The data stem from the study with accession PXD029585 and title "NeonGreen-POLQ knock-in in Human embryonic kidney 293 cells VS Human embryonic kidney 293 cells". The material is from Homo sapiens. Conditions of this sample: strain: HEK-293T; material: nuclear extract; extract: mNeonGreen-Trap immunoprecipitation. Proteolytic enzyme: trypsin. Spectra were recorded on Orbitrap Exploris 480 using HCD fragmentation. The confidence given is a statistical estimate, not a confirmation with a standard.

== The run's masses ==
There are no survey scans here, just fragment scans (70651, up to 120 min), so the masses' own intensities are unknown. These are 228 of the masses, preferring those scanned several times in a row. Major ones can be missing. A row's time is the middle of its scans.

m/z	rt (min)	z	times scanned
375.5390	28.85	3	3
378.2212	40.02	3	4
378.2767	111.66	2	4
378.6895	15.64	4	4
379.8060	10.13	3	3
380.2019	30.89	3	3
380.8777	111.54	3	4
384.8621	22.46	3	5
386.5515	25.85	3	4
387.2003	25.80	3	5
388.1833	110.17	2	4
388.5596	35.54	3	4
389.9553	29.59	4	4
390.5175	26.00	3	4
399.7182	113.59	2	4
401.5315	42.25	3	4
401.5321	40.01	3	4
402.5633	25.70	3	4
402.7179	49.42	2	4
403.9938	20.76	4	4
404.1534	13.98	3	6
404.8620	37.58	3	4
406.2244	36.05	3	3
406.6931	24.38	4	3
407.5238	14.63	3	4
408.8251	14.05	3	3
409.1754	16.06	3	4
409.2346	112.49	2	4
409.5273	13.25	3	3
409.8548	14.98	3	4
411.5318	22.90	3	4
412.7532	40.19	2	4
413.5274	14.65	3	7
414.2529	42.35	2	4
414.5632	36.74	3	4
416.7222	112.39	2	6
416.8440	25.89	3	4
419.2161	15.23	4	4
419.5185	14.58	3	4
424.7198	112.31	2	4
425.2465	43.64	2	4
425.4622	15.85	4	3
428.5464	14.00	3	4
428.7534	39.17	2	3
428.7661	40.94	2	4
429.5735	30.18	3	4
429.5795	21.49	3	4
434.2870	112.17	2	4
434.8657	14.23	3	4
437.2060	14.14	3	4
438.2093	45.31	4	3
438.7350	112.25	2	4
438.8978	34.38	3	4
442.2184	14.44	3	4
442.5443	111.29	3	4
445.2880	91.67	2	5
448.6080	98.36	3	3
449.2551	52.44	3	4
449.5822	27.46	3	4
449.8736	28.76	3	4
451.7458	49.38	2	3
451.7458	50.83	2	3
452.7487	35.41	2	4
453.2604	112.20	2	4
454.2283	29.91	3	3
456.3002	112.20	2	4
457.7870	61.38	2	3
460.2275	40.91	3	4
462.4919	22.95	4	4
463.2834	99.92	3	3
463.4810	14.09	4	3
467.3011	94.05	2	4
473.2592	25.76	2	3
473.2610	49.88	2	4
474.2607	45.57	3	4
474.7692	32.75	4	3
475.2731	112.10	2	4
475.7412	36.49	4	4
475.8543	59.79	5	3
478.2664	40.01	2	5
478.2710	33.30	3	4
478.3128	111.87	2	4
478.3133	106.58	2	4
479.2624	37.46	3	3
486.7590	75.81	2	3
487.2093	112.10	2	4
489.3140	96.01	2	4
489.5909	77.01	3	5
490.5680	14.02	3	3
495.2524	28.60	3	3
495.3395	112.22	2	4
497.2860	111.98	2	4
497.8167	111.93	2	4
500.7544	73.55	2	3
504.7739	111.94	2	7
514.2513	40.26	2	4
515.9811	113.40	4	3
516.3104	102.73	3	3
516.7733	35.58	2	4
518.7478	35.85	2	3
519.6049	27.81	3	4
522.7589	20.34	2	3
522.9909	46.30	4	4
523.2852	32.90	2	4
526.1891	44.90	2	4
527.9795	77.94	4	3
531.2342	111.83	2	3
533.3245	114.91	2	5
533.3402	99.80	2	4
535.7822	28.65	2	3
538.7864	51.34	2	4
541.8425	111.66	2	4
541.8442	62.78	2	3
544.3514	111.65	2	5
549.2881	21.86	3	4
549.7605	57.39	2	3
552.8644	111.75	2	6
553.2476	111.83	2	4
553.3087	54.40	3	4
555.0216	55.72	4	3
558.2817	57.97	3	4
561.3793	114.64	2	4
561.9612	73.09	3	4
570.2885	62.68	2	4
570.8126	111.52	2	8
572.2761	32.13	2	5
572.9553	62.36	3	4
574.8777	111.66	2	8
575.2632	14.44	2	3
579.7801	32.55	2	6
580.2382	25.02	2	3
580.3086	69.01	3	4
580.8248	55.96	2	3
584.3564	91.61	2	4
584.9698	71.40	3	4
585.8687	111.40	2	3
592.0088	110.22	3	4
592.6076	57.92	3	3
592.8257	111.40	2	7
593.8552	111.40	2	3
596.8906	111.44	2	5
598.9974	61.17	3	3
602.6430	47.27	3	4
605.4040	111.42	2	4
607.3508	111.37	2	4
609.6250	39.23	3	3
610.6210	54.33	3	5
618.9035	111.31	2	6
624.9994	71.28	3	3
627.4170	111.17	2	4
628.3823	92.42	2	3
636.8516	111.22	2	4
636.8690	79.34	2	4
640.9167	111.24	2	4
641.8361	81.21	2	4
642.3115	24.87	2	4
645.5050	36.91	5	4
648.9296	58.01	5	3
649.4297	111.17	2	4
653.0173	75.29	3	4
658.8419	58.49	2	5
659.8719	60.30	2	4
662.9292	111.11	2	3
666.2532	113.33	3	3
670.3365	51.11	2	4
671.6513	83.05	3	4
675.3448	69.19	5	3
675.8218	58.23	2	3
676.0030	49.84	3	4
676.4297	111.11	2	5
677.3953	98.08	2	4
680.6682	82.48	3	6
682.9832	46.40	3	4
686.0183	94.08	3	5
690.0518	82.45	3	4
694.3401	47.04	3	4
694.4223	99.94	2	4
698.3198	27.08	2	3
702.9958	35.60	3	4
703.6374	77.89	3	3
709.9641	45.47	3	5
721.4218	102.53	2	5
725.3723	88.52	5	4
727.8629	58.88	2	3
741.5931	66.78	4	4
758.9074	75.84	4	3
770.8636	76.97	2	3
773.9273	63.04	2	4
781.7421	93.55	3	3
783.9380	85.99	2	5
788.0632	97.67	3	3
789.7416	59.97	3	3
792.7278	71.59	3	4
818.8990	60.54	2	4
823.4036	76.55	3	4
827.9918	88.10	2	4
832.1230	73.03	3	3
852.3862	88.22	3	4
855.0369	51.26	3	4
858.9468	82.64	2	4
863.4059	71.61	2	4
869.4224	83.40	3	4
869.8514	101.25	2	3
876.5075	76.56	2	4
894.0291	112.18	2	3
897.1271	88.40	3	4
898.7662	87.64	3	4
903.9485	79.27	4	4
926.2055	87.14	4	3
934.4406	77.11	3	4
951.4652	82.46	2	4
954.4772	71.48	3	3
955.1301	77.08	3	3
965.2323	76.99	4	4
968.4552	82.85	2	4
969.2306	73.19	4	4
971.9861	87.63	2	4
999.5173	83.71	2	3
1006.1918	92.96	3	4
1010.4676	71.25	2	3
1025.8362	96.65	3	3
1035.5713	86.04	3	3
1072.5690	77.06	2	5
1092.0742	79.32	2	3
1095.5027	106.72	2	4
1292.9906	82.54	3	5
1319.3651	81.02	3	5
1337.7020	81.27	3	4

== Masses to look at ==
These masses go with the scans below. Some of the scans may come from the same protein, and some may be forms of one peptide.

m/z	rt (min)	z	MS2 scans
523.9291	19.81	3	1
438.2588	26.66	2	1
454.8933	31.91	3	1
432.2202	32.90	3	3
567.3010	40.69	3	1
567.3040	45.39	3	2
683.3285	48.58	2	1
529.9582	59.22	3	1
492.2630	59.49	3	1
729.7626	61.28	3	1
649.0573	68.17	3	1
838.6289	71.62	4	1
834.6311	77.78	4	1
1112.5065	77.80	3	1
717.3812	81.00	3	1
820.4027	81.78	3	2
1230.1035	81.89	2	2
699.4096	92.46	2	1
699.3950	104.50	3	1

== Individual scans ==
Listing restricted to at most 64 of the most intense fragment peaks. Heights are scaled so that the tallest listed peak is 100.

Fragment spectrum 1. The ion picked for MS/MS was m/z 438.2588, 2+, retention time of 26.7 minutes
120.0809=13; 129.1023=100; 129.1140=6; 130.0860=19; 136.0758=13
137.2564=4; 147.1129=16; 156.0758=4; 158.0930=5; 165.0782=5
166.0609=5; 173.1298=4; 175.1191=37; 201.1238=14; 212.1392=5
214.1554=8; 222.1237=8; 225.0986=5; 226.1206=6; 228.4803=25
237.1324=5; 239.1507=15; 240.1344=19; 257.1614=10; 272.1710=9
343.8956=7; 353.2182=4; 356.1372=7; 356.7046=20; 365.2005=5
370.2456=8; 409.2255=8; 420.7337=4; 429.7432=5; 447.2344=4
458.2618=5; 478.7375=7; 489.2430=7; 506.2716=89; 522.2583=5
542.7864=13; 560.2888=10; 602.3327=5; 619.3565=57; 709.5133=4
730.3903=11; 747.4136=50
Candidates, best first:
#1 KQIPSFR: very strong, 99%
Source protein: Nucleolar complex protein 3 homolog (NOC3L, Q8WTT2)
Marked peaks: imm(F) 120.0809 | imm(R) 129.1140 | y1-NH3 158.0930 | y1 175.1191 | b2-H2O 239.1507 | b2-NH3 240.1344 | b2 257.1614 | b3-NH3 353.2182 | b3 370.2456 | parent-NH3^2+ 429.7432 | y4-NH3 489.2430 | y4 506.2716 | y5-NH3 602.3327 | y5 619.3565 | y6-NH3 730.3903 | y6 747.4136

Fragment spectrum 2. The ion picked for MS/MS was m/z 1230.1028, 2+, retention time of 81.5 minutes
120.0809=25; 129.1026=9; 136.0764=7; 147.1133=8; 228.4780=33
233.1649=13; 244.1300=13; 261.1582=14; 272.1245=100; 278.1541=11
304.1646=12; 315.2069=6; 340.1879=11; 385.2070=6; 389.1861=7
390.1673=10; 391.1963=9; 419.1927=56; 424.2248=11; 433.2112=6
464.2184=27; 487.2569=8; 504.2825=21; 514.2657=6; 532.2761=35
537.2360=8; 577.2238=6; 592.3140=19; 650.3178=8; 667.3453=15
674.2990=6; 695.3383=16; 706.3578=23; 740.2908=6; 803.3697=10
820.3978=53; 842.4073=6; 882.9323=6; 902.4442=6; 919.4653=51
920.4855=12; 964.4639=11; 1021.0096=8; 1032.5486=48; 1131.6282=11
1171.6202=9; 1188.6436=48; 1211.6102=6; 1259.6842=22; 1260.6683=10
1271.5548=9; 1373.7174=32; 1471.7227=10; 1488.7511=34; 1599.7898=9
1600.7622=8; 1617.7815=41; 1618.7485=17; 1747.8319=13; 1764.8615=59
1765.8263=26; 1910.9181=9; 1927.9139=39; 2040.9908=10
Candidates, best first:
#1 DGVFLYFEDNAGVIVNNKGEMK: very strong, 99%
Source protein: Large ribosomal subunit protein uL14 (RPL23, P62829)
Marked peaks: imm(F) 120.0809 | y1-H2O 129.1026 | imm(Y) 136.0764 | y1 147.1133 | internal-FL-CO 233.1649 | a3 244.1300 | internal-FL 261.1582 | b3 272.1245 | y2 278.1541 | internal-GVF 304.1646 | y3-H2O 389.1861 | y3-NH3 390.1673 | a4 391.1963 | b4 419.1927 | internal-FLY 424.2248 | y4 464.2184 | a5 504.2825 | b5-H2O 514.2657 | b5 532.2761 | y5 592.3140 | a6 667.3453 | b6 695.3383 | y6 706.3578 | y7-NH3 803.3697 | y7 820.3978 | b7 842.4073 | y16^2+ 882.9323 | y8-NH3 902.4442 | y8 919.4653 | y17^2+ 964.4639 | y18^2+ 1021.0096 | y9 1032.5486 | y10 1131.6282 | y11-NH3 1171.6202 | y11 1188.6436 | y12 1259.6842 | b11 1271.5548 | y13 1373.7174 | y14-NH3 1471.7227 | y14 1488.7511 | y15-H2O 1599.7898 | y15-NH3 1600.7622 | y15 1617.7815 | y16-NH3 1747.8319 | y16 1764.8615 | y17-NH3 1910.9181 | y17 1927.9139 | y18 2040.9908

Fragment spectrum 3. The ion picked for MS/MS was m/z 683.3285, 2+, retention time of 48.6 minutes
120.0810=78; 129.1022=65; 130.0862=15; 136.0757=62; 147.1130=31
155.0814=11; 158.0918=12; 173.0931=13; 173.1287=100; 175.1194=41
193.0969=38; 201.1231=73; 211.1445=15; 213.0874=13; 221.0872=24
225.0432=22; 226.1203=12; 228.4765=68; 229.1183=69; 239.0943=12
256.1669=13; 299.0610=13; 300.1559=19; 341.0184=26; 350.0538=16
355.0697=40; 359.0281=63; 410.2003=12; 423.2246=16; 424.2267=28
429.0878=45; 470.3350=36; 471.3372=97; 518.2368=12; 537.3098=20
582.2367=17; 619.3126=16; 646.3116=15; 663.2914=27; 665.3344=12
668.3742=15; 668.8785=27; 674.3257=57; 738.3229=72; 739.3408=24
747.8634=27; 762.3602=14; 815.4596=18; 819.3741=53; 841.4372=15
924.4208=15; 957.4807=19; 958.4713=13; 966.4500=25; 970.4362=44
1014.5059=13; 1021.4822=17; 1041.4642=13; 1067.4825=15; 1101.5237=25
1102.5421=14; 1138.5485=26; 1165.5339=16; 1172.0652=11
Candidates, best first:
#1 SISGPSVGVM[+15.9949]EMR: weak, 60%
#2 SISGPSVGVMEM[+15.9949]R: very weak, 35%
Localization is not certain.
Source protein: Nucleoporin NUP35 (NUP35, Q8NFH5)
Marked peaks (first sequence): y1-NH3 158.0918 | a2 173.1287 | y1 175.1194 | b2 201.1231 | internal-VGV 256.1669 | y7-H2O^2+ 410.2003 | b5-H2O 424.2267 | y4-CH4SO 518.2368 | y4 582.2367 | y5-H2O 663.2914 | parent-H2O^2+ 674.3257 | y6 738.3229 | y7-H2O 819.3741 | y8 924.4208 | y9-CH4SO 957.4807 | y10-CH4SO 1014.5059 | y9 1021.4822 | y11 1165.5339

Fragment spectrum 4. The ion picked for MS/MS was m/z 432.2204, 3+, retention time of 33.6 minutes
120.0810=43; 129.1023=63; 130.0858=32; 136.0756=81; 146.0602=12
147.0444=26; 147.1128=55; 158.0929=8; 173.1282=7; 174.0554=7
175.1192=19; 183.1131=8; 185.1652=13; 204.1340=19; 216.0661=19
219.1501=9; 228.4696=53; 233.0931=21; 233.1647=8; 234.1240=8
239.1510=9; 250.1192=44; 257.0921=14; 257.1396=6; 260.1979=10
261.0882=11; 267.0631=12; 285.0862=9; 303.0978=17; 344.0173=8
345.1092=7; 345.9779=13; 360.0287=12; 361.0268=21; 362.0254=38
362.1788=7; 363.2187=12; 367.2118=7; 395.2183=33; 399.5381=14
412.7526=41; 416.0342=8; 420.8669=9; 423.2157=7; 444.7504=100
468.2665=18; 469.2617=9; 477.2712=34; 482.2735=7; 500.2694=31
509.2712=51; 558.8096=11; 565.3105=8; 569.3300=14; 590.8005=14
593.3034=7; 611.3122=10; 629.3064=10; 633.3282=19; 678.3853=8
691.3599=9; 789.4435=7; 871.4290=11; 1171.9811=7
Candidates, best first:
#1 NYEVRPEM[+15.9949]LK: very strong, 99%
Source protein: Nucleolar complex protein 3 homolog (NOC3L, Q8WTT2)
Marked peaks: y1-H2O 129.1023 | y1-NH3 130.0858 | imm(Y) 136.0756 | y1 147.1128 | a2 250.1192 | y2 260.1979 | b2-NH3 261.0882 | y6-CH4SO^2+ 363.2187 | y6^2+ 395.2183 | y7-CH4SO^2+ 412.7526 | y7^2+ 444.7504 | y8-CH4SO^2+ 477.2712 | internal-EVRP 482.2735 | y8-H2O^2+ 500.2694 | y8^2+ 509.2712 | y9-CH4SO^2+ 558.8096 | y5-CH4SO 569.3300 | y9^2+ 590.8005 | y5 633.3282 | y6 789.4435

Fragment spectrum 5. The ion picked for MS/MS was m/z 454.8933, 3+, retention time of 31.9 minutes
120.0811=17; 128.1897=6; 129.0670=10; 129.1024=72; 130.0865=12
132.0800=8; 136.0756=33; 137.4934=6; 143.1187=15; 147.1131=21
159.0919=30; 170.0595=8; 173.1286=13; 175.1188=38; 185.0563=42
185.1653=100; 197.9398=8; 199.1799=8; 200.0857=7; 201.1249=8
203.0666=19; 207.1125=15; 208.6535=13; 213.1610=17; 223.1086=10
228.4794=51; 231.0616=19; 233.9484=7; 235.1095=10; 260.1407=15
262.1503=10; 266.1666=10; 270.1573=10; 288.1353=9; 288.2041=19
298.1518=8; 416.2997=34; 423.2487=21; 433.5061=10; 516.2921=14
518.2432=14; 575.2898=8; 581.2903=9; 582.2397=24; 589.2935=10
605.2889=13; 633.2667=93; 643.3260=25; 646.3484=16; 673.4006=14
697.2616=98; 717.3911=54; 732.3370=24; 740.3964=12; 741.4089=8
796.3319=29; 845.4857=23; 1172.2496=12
Candidates, best first:
#1 DDTWKADDLRK: very strong, 99%
Source protein: Cytoplasmic dynein 2 intermediate chain 1 (DYNC2I1, Q8WVS4)
Marked peaks: y1-H2O 129.1024 | y1-NH3 130.0865 | y1 147.1131 | imm(W) 159.0919 | a2 203.0666 | y3^2+ 208.6535 | b2 231.0616 | y4^2+ 266.1666 | y3 416.2997 | y7^2+ 423.2487 | y8^2+ 516.2921 | y5 646.3484 | y6 717.3911 | y7 845.4857

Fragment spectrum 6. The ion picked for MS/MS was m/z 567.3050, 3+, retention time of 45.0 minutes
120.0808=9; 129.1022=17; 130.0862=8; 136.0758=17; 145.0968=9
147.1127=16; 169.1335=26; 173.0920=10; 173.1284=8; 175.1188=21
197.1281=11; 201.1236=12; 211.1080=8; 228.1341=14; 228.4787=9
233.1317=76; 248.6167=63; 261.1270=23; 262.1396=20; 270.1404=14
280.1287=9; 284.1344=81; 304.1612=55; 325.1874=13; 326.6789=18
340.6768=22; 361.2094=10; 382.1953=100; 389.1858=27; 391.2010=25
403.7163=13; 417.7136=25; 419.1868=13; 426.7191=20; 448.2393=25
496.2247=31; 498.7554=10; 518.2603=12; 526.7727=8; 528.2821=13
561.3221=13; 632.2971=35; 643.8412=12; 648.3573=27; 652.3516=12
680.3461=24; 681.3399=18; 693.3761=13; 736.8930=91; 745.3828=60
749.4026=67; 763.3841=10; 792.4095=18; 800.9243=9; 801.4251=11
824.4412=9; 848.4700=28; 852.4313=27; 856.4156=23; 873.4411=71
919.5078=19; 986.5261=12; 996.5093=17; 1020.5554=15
Candidates, best first:
#1 VQSVEQIREVASGAAR: strong, 90%
Source protein: C-terminal-binding protein 2 (CTBP2, P56545) (or a close relative)
Marked peaks: y1 175.1188 | b2-NH3 211.1080 | b2 228.1341 | b9-NH3^2+ 526.7727 | y12^2+ 643.8412 | y13^2+ 693.3761 | y14^2+ 736.8930 | y15-NH3^2+ 792.4095 | y15^2+ 800.9243 | y15^2+ isotope 801.4251

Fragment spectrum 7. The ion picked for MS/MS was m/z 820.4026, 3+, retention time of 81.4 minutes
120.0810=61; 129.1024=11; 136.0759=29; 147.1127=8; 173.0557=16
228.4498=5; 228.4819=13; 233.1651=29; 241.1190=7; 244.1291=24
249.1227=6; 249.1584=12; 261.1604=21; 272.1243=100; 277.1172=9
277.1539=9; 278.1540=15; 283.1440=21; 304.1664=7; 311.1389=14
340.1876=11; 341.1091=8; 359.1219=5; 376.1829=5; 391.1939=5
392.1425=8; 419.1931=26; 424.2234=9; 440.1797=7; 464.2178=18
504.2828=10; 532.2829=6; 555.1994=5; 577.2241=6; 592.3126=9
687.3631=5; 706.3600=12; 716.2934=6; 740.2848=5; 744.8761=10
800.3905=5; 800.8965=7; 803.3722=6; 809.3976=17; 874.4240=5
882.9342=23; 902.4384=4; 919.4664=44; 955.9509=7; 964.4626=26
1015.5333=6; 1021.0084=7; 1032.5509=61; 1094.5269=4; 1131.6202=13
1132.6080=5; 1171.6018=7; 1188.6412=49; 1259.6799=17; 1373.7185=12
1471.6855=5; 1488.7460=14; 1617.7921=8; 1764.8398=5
The same neutral mass as scan 2, at another charge and at about the same time. Shared peaks include that scan's y11, y12, y13, y14, y15, y16^2+, y17^2+ and y18^2+.
Candidates, best first:
#1 DGVFLYFEDNAGVIVNNKGEMK: very strong, 99%
Source protein: Large ribosomal subunit protein uL14 (RPL23, P62829)
Marked peaks: imm(F) 120.0810 | y1-H2O 129.1024 | imm(Y) 136.0759 | y1 147.1127 | b2 173.0557 | internal-FL-CO 233.1651 | a3 244.1291 | internal-FE-CO 249.1227 | internal-LY-CO 249.1584 | internal-FL 261.1604 | b3 272.1243 | internal-FE 277.1172 | internal-LY 277.1539 | y2 278.1540 | internal-YF-CO 283.1440 | internal-GVF 304.1664 | internal-YF 311.1389 | internal-EDN-H2O 341.1091 | internal-EDN 359.1219 | internal-FED 392.1425 | b4 419.1931 | internal-FLY 424.2234 | internal-YFE 440.1797 | y4 464.2178 | y5 592.3126 | y13^2+ 687.3631 | y6 706.3600 | y14^2+ 744.8761 | y15-H2O^2+ 800.3905 | y15-H2O^2+ isotope 800.8965 | y7-NH3 803.3722 | y15^2+ 809.3976 | y16-NH3^2+ 874.4240 | y16^2+ 882.9342 | y8-NH3 902.4384 | y8 919.4664 | y17-NH3^2+ 955.9509 | y17^2+ 964.4626 | y9-NH3 1015.5333 | y18^2+ 1021.0084 | y9 1032.5509 | y10 1131.6202 | y11 1188.6412 | y12 1259.6799 | y13 1373.7185 | y14 1488.7460 | y15 1617.7921

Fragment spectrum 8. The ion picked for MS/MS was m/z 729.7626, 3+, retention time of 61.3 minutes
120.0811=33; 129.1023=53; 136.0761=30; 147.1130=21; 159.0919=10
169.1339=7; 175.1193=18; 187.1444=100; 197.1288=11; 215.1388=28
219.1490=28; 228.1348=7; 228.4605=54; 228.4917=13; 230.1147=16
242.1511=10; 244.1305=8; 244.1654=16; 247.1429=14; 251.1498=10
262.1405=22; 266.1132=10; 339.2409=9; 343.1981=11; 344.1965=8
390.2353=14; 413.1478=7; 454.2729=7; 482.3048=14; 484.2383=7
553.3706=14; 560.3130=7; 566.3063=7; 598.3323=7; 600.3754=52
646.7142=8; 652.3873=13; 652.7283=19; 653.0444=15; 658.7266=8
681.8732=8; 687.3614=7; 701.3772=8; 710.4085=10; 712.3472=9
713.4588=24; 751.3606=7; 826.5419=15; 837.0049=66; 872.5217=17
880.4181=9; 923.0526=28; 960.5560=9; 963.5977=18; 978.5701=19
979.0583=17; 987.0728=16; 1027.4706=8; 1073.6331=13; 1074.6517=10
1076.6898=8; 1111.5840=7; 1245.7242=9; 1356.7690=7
Candidates, best first:
#1 TLQTAPEKELIHLLPIKDK: very strong, 99%
Source protein: Nucleolar complex protein 3 homolog (NOC3L, Q8WTT2)
Marked peaks: y1-H2O 129.1023 | y1 147.1130 | a2 187.1444 | b2-H2O 197.1288 | b2 215.1388 | internal-QT 230.1147 | internal-LQ 242.1511 | y2-H2O 244.1305 | internal-IH 251.1498 | y2 262.1405 | internal-PIK 339.2409 | b3 343.1981 | y3 390.2353 | y8^2+ 482.3048 | internal-PEKE 484.2383 | y5 600.3754 | internal-PEKELI 710.4085 | y6 713.4588 | y7 826.5419 | y14^2+ 837.0049 | y15^2+ 872.5217 | y16^2+ 923.0526 | y8 963.5977 | y17-NH3^2+ 978.5701 | y17^2+ 987.0728 | y9 1076.6898 | b10 1111.5840

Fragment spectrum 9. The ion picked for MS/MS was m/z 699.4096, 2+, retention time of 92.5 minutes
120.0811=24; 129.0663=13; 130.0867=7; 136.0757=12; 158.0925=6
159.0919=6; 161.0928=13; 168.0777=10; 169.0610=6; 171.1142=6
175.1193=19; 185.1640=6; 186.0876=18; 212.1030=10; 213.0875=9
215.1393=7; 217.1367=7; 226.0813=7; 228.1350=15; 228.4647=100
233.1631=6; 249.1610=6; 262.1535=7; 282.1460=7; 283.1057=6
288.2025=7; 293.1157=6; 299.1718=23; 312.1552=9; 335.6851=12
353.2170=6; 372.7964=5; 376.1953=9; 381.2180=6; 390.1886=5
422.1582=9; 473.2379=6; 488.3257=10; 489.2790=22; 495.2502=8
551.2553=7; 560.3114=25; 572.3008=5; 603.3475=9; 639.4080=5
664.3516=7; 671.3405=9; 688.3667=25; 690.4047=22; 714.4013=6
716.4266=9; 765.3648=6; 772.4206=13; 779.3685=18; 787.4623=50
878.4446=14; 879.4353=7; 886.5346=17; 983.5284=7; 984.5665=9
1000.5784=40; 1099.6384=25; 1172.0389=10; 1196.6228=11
Candidates, best first:
#1 QGLVNVALDILSR: very strong, 99%
Source protein: Transformation/transcription domain-associated protein (TRRAP, Q9Y4A5)
Marked peaks: a2 158.0925 | b2-H2O 168.0777 | b2-NH3 169.0610 | y1 175.1193 | b2 186.0876 | y2 262.1535 | b3-NH3 282.1460 | b3 299.1718 | b4-NH3 381.2180 | y4 488.3257 | b5-NH3 495.2502 | y5 603.3475 | parent-H2O^2+ 690.4047 | y6 716.4266 | y7 787.4623 | y8 886.5346 | y9 1000.5784 | y10 1099.6384

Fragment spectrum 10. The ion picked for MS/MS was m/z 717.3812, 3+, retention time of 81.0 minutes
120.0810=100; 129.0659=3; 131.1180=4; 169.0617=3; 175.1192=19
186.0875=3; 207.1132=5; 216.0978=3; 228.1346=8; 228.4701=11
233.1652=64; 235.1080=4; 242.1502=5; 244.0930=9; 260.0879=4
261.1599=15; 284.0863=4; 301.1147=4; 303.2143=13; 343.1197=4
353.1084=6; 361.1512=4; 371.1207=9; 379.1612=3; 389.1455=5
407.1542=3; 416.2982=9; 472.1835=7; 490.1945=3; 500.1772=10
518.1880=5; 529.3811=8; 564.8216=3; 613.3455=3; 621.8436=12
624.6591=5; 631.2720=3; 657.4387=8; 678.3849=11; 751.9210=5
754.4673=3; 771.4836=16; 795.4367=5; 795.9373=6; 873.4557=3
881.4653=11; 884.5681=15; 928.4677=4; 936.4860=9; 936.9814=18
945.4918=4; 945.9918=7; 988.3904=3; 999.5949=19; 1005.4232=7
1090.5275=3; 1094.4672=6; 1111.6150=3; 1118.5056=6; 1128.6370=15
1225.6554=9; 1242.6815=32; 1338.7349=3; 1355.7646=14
Candidates, best first:
#1 FLQGDSFLNEDLNQLIKR: very strong, 99%
Source protein: Nucleolar complex protein 3 homolog (NOC3L, Q8WTT2)
Marked peaks: imm(F) 120.0810 | y1 175.1192 | internal-QG 186.0875 | internal-SF-CO 207.1132 | internal-NE-CO 216.0978 | internal-LN 228.1346 | a2 233.1652 | internal-SF 235.1080 | internal-LQ 242.1502 | internal-NE 244.0930 | internal-GDS 260.0879 | b2 261.1599 | internal-QGD 301.1147 | y2 303.2143 | internal-GDSF 407.1542 | y3 416.2982 | y4 529.3811 | y9^2+ 564.8216 | y10^2+ 621.8436 | b6-NH3 631.2720 | y5 657.4387 | y11^2+ 678.3849 | y12^2+ 751.9210 | y6 771.4836 | y13^2+ 795.4367 | y13^2+ isotope 795.9373 | y15^2+ 881.4653 | y7 884.5681 | y16-H2O^2+ 936.4860 | y16-NH3^2+ 936.9814 | y16^2+ 945.4918 | y16^2+ isotope 945.9918 | y8 999.5949 | y9-NH3 1111.6150 | y9 1128.6370 | y10-NH3 1225.6554 | y10 1242.6815 | y11-NH3 1338.7349 | y11 1355.7646

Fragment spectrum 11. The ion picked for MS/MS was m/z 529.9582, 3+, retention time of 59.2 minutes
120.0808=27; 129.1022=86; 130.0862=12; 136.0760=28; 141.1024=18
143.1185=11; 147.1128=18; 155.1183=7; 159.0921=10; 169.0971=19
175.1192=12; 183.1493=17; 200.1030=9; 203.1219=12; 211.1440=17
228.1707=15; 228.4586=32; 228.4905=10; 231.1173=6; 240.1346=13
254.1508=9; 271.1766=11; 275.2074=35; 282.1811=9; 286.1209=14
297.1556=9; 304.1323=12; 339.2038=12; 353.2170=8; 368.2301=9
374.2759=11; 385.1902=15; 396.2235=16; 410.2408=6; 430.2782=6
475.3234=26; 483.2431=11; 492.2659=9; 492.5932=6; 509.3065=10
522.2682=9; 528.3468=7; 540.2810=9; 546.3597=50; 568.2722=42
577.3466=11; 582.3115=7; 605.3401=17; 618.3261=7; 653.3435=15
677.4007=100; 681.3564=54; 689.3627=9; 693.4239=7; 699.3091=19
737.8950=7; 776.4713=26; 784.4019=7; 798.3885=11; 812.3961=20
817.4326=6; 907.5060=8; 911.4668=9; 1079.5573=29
Candidates, best first:
#1 LPAAGVGDMVMATVKK: very strong, 99%
Source protein: Large ribosomal subunit protein uL14 (RPL23, P62829)
Marked peaks: y1-H2O 129.1022 | y1-NH3 130.0862 | internal-PA-CO 141.1024 | y1 147.1128 | internal-PA 169.0971 | a2 183.1493 | internal-AAG 200.1030 | internal-MV-CO 203.1219 | b2 211.1440 | internal-VK 228.1707 | internal-MV 231.1173 | internal-PAA 240.1346 | y2 275.2074 | b3 282.1811 | internal-MAT-H2O 286.1209 | internal-PAAG 297.1556 | internal-MAT 304.1323 | y6^2+ 339.2038 | b4 353.2170 | y3 374.2759 | internal-PAAGV 396.2235 | b5 410.2408 | y4 475.3234 | y15^3+ 492.2659 | b6 509.3065 | y5-H2O 528.3468 | y10^2+ 540.2810 | y5 546.3597 | y12^2+ 618.3261 | y6 677.4007 | b8 681.3564 | y14^2+ 689.3627 | y15^2+ 737.8950 | y7 776.4713 | a9 784.4019 | b9 812.3961 | y8 907.5060 | b10 911.4668 | y10 1079.5573

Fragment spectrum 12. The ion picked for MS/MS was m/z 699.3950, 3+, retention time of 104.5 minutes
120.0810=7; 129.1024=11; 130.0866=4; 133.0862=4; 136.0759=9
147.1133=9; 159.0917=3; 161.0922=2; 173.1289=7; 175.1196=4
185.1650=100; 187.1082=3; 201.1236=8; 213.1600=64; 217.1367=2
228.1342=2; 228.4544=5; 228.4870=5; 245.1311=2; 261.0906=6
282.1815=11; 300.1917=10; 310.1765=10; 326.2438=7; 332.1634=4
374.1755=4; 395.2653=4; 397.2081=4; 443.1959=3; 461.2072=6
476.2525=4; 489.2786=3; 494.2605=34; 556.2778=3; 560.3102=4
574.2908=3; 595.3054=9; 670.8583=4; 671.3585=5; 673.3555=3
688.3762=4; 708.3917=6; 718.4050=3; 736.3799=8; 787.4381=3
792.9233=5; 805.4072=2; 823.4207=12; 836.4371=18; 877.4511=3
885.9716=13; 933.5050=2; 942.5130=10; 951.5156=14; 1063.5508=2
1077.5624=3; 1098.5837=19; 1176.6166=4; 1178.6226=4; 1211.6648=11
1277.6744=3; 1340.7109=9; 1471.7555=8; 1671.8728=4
Candidates, best first:
#1 LVIVSLMELFKDITPSYK: very strong, 99%
Source protein: Nucleolar complex protein 3 homolog (NOC3L, Q8WTT2)
Marked peaks: imm(F) 120.0810 | y1-H2O 129.1024 | y1-NH3 130.0866 | imm(Y) 136.0759 | y1 147.1133 | internal-SL-CO 173.1289 | a2 185.1650 | internal-VS 187.1082 | internal-SL 201.1236 | b2 213.1600 | internal-LM-CO 217.1367 | internal-LM 245.1311 | internal-ME 261.0906 | internal-IVS-H2O 282.1815 | internal-IVS 300.1917 | y2 310.1765 | b3 326.2438 | internal-SLM 332.1634 | internal-LME 374.1755 | y3 397.2081 | internal-SLME 461.2072 | y4-H2O 476.2525 | y4 494.2605 | y5 595.3054 | y11^2+ 670.8583 | y11^2+ isotope 671.3585 | y6 708.3917 | y12^2+ 736.3799 | y13^2+ 792.9233 | y7-H2O 805.4072 | y7 823.4207 | y14^2+ 836.4371 | y15-NH3^2+ 877.4511 | y15^2+ 885.9716 | y8-H2O 933.5050 | y16^2+ 942.5130 | y8 951.5156 | y9 1098.5837 | y10 1211.6648 | y11 1340.7109 | y12 1471.7555 | y14 1671.8728

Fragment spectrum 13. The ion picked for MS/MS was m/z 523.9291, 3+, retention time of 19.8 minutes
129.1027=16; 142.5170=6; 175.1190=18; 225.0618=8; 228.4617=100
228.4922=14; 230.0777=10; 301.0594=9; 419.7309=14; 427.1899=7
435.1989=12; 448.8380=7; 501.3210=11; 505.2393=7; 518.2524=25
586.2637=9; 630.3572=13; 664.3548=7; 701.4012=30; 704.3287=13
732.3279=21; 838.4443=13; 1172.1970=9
Candidates, best first:
#1 RDGTSSQHAENLVR: strong, 90%
Source protein: Cytoplasmic dynein 2 intermediate chain 1 (DYNC2I1, Q8WVS4)
Marked peaks: y1 175.1190 | y7^2+ 419.7309 | b8^2+ 435.1989 | y4 501.3210 | parent-NH3^3+ 518.2524 | b6-H2O 586.2637 | y5 630.3572 | y6 701.4012 | a7 704.3287 | b7 732.3279 | y7 838.4443

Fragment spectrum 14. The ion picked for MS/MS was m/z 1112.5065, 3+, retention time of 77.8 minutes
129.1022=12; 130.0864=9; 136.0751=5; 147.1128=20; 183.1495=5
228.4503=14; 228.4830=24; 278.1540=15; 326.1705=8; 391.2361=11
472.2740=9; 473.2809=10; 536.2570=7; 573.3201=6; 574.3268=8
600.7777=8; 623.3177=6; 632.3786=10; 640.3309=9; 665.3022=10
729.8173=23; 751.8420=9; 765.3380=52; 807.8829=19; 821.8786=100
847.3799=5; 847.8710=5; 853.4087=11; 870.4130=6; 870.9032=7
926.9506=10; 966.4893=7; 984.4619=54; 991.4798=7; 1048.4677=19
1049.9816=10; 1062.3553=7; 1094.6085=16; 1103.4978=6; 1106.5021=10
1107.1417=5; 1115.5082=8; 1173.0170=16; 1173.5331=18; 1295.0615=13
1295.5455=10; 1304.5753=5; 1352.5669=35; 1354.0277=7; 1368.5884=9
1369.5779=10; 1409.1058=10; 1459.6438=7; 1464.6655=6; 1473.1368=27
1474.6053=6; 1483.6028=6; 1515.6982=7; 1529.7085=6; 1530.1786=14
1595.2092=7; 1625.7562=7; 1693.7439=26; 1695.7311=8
Candidates, best first:
#1 RIEREEEEEEEALPLDMMDEDDLQLMK: very strong, 99%
Source protein: Nucleolar complex protein 3 homolog (NOC3L, Q8WTT2)
Marked peaks: y1-H2O 129.1022 | y1-NH3 130.0864 | y1 147.1128 | y2 278.1540 | internal-PLD 326.1705 | y3 391.2361 | b8^2+ 536.2570 | b9^2+ 600.7777 | y5 632.3786 | b10^2+ 665.3022 | b11^2+ 729.8173 | b12^2+ 765.3380 | b13^2+ 821.8786 | y14^2+ 847.3799 | b14^2+ 870.4130 | b15^2+ 926.9506 | b16^2+ 984.4619 | y8 991.4798 | b17^2+ 1049.9816 | y9 1106.5021 | b18^2+ 1115.5082 | b19^2+ 1173.0170 | b21^2+ 1295.0615 | b22^2+ 1352.5669 | y11 1368.5884 | b23^2+ 1409.1058 | b24^2+ 1473.1368 | y12 1483.6028 | b26^2+ 1595.2092 | y14 1693.7439

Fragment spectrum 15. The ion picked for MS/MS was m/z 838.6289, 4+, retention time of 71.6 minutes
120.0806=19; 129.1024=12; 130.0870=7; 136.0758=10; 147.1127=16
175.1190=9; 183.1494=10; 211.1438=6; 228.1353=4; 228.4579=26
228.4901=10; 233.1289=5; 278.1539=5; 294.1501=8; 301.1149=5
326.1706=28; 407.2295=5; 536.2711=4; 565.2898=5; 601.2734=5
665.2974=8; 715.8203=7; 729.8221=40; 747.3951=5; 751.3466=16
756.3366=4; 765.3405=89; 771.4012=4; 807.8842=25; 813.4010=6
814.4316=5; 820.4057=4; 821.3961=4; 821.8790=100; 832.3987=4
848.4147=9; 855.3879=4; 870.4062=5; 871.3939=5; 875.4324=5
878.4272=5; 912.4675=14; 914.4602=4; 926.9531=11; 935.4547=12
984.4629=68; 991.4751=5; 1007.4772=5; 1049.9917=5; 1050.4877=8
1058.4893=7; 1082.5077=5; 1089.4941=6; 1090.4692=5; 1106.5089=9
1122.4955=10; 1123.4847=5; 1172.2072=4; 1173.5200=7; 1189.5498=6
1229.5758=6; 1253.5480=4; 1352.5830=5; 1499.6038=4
Compared with scan 14, this peptide measures about 15.99 Da heavier. Shared peaks include scan 14's b12^2+, b13^2+, b14^2+, b15^2+, b16^2+, b17^2+, b22^2+ and y1. Shifted by that mass: that scan's y2 to 294.1501, y3 to 407.2295, y8 to 1007.4772, y9 to 1122.4955, y12 to 1499.6038.
Candidates, best first:
#1 RIEREEEEEEEALPLDMMDEDDLQLM[+15.9949]K: strong, 90%
#2 RIEREEEEEEEALPLDMM[+15.9949]DEDDLQLMK: very weak, 10%
Localization is not certain.
Source protein: Nucleolar complex protein 3 homolog (NOC3L, Q8WTT2)
Marked peaks (first sequence): y1-H2O 129.1024 | y1-NH3 130.0870 | y1 147.1127 | internal-LP-CO 183.1494 | internal-LP 211.1438 | y2 294.1501 | internal-PLD 326.1706 | y3 407.2295 | b10^2+ 665.2974 | b11^2+ 729.8221 | b12-H2O^2+ 756.3366 | b12^2+ 765.3405 | y7-CH4SO 814.4316 | b13^2+ 821.8790 | y14^2+ 855.3879 | b14^2+ 870.4062 | y7 878.4272 | b15^2+ 926.9531 | b16^2+ 984.4629 | y8 1007.4772 | b17^2+ 1049.9917 | b17^2+ isotope 1050.4877 | b18-H2O^2+ 1106.5089 | y9 1122.4955 | y10 1253.5480 | b22^2+ 1352.5830 | y12 1499.6038

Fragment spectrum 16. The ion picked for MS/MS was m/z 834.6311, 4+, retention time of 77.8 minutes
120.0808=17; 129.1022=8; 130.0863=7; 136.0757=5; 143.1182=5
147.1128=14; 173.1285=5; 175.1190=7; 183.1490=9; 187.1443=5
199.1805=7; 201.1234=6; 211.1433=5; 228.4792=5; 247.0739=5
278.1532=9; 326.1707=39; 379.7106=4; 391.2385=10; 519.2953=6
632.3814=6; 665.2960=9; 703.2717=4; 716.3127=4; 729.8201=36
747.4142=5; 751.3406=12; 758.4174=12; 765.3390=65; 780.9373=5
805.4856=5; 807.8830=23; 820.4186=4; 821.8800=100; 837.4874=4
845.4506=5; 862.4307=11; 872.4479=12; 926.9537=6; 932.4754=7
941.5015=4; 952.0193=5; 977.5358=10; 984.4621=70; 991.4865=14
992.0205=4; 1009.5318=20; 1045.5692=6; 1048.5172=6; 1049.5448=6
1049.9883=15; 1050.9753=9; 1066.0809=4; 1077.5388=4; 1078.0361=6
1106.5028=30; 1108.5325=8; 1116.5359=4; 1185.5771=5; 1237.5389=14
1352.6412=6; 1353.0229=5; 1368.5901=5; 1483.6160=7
The same neutral mass as scan 14, at another charge and at about the same time. The peaks in common include that scan's y1, y2, y3, y5, y8, y9, y11 and y12.
Candidates, best first:
#1 RIEREEEEEEEALPLDMMDEDDLQLMK: very strong, 99%
Source protein: Nucleolar complex protein 3 homolog (NOC3L, Q8WTT2)
Marked peaks: y1-H2O 129.1022 | y1-NH3 130.0863 | y1 147.1128 | internal-LP-CO 183.1490 | internal-LP 211.1433 | internal-DM 247.0739 | y2 278.1532 | internal-PLD 326.1707 | y3 391.2385 | y4 519.2953 | y5 632.3814 | b10^2+ 665.2960 | b11^2+ 729.8201 | y6 747.4142 | b12^2+ 765.3390 | b13^2+ 821.8800 | y7 862.4307 | b15^2+ 926.9537 | b16^2+ 984.4621 | y8 991.4865 | b17^2+ 1049.9883 | y9 1106.5028 | y10 1237.5389 | y11 1368.5901 | y12 1483.6160

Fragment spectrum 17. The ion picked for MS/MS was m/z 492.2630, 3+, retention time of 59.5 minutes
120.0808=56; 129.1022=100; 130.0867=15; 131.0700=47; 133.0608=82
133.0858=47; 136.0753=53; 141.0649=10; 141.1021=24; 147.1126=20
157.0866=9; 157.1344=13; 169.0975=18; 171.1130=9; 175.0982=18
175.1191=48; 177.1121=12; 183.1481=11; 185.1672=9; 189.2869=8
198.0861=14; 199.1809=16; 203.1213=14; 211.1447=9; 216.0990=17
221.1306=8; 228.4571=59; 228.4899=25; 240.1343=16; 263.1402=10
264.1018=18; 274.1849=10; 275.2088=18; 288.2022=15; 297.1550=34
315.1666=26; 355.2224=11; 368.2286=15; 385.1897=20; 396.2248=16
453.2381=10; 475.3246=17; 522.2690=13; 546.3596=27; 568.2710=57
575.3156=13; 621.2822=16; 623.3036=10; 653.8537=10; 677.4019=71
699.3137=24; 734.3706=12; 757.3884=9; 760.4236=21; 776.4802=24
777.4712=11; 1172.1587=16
Compared with scan 11, this peptide measures about 113.09 Da lighter. Shared peaks include that scan's y1, y2, y4, y5, y6 and y7. Moved by the same mass: scan 11's b3 to 169.0975 (b2 here), b4 to 240.1343 (b3 here), b5 to 297.1550 (b4 here), b6 to 396.2248 (b5 here), b8 to 568.2710 (b7 here).
Candidates, best first:
#1 PAAGVGDMVMATVKK: very strong, 99%
Source protein: Large ribosomal subunit protein uL14 (RPL23, P62829)
Marked peaks: y1-H2O 129.1022 | y1-NH3 130.0867 | a2 141.1021 | y1 147.1126 | b2 169.0975 | b3 240.1343 | y2 275.2088 | b4 297.1550 | a5 368.2286 | b5 396.2248 | b6 453.2381 | y4 475.3246 | y5 546.3596 | b7 568.2710 | y13^2+ 653.8537 | y6 677.4019 | b8 699.3137 | y7 776.4802

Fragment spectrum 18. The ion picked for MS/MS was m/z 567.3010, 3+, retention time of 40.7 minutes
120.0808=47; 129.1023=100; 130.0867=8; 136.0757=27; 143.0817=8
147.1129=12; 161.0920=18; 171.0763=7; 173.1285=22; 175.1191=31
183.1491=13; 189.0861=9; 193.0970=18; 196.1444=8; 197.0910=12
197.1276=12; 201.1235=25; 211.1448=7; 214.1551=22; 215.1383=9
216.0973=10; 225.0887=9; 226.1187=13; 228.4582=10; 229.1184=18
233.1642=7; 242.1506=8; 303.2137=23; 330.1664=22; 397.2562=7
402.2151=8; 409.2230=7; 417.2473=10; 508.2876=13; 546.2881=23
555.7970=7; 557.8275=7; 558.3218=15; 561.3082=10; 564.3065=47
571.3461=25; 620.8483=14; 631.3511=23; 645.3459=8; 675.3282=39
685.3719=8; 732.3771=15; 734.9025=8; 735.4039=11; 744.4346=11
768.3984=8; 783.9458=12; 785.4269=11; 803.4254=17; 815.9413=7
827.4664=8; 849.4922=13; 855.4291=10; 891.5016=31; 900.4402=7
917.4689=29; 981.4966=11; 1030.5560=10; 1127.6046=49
Candidates, best first:
#1 TLRNPADSISHVAYR: strong, 90%
Source protein: Transformation/transcription domain-associated protein (TRRAP, Q9Y4A5)
Marked peaks: imm(Y) 136.0757 | y1 175.1191 | b2-H2O 197.1276 | b2 215.1383 | y3 409.2230 | y4 508.2876 | y5 645.3459 | y6 732.3771 | b7 768.3984 | b8 855.4291

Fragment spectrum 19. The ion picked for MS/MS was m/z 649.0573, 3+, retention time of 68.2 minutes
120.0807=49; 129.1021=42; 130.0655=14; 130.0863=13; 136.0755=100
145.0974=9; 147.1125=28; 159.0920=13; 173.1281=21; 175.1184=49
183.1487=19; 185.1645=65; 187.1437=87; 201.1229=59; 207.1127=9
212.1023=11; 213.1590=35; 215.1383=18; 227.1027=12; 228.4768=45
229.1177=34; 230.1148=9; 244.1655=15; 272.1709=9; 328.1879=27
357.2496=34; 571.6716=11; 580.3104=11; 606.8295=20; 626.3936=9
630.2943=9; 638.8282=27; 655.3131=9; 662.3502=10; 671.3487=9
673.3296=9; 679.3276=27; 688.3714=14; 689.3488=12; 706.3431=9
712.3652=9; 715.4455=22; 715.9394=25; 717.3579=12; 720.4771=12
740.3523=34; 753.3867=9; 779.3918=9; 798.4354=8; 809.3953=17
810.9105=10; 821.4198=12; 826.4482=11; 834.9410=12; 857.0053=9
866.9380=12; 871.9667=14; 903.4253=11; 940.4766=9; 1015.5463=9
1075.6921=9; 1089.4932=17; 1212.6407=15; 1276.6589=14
Candidates, best first:
#1 TLQTAPEKELIHLLPIK with an M+1 precursor: moderate, 75%
Source protein: Nucleolar complex protein 3 homolog (NOC3L, Q8WTT2), if the peptide is right
Marked peaks: y1-H2O 129.1021 | y1-NH3 130.0863 | y1 147.1125 | a2 187.1437 | b2 215.1383 | y3 357.2496 | y12^2+ 715.4455 | y6 720.4771 | y15-NH3^2+ 857.0053 | y9 1075.6921

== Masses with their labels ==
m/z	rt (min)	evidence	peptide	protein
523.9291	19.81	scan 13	RDGTSSQHAENLVR	DYNC2I1
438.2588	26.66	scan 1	KQIPSFR	NOC3L
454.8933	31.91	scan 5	DDTWKADDLRK	DYNC2I1
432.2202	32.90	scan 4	NYEVRPEM[+15.9949]LK	NOC3L
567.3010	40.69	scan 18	TLRNPADSISHVAYR	TRRAP
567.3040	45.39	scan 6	VQSVEQIREVASGAAR	CTBP2 (or a close relative)
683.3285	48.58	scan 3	SISGPSVGVM[+15.9949]EMR (site uncertain)	NUP35
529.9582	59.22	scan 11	LPAAGVGDMVMATVKK	RPL23
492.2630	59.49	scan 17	PAAGVGDMVMATVKK	RPL23
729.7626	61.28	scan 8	TLQTAPEKELIHLLPIKDK	NOC3L
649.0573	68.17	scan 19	TLQTAPEKELIHLLPIK with an M+1 precursor (uncertain)	NOC3L, if the peptide is right
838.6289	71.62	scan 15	RIEREEEEEEEALPLDMMDEDDLQLM[+15.9949]K (site uncertain)	NOC3L
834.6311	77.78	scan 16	RIEREEEEEEEALPLDMMDEDDLQLMK	NOC3L
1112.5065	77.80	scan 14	RIEREEEEEEEALPLDMMDEDDLQLMK	NOC3L
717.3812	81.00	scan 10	FLQGDSFLNEDLNQLIKR	NOC3L
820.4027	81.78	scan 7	DGVFLYFEDNAGVIVNNKGEMK	RPL23
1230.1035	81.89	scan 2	DGVFLYFEDNAGVIVNNKGEMK	RPL23
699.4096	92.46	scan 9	QGLVNVALDILSR	TRRAP
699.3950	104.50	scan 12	LVIVSLMELFKDITPSYK	NOC3L

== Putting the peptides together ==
- Scans 1, 4, 8, 10, 12, 14, 15 and 16: 6 peptides of Nucleolar complex protein 3 homolog (NOC3L, Q8WTT2). These scans cover residues 8-14, 75-101, 140-158, 257-274, 413-422 and 761-778 of its 800 residues. Scan 19 may belong here too.
- Scans 2, 7, 11 and 17: 3 peptides of Large ribosomal subunit protein uL14 (RPL23, P62829). These scans cover residues 52-67 and 92-113 of its 140 residues.
- Scans 5 and 13: 2 peptides of Cytoplasmic dynein 2 intermediate chain 1 (DYNC2I1, Q8WVS4). These scans cover residues 10-20 and 306-319 of its 1066 residues.
- Scans 9 and 18: 2 peptides of Transformation/transcription domain-associated protein (TRRAP, Q9Y4A5). These scans cover residues 879-893 and 3051-3063 of its 3859 residues.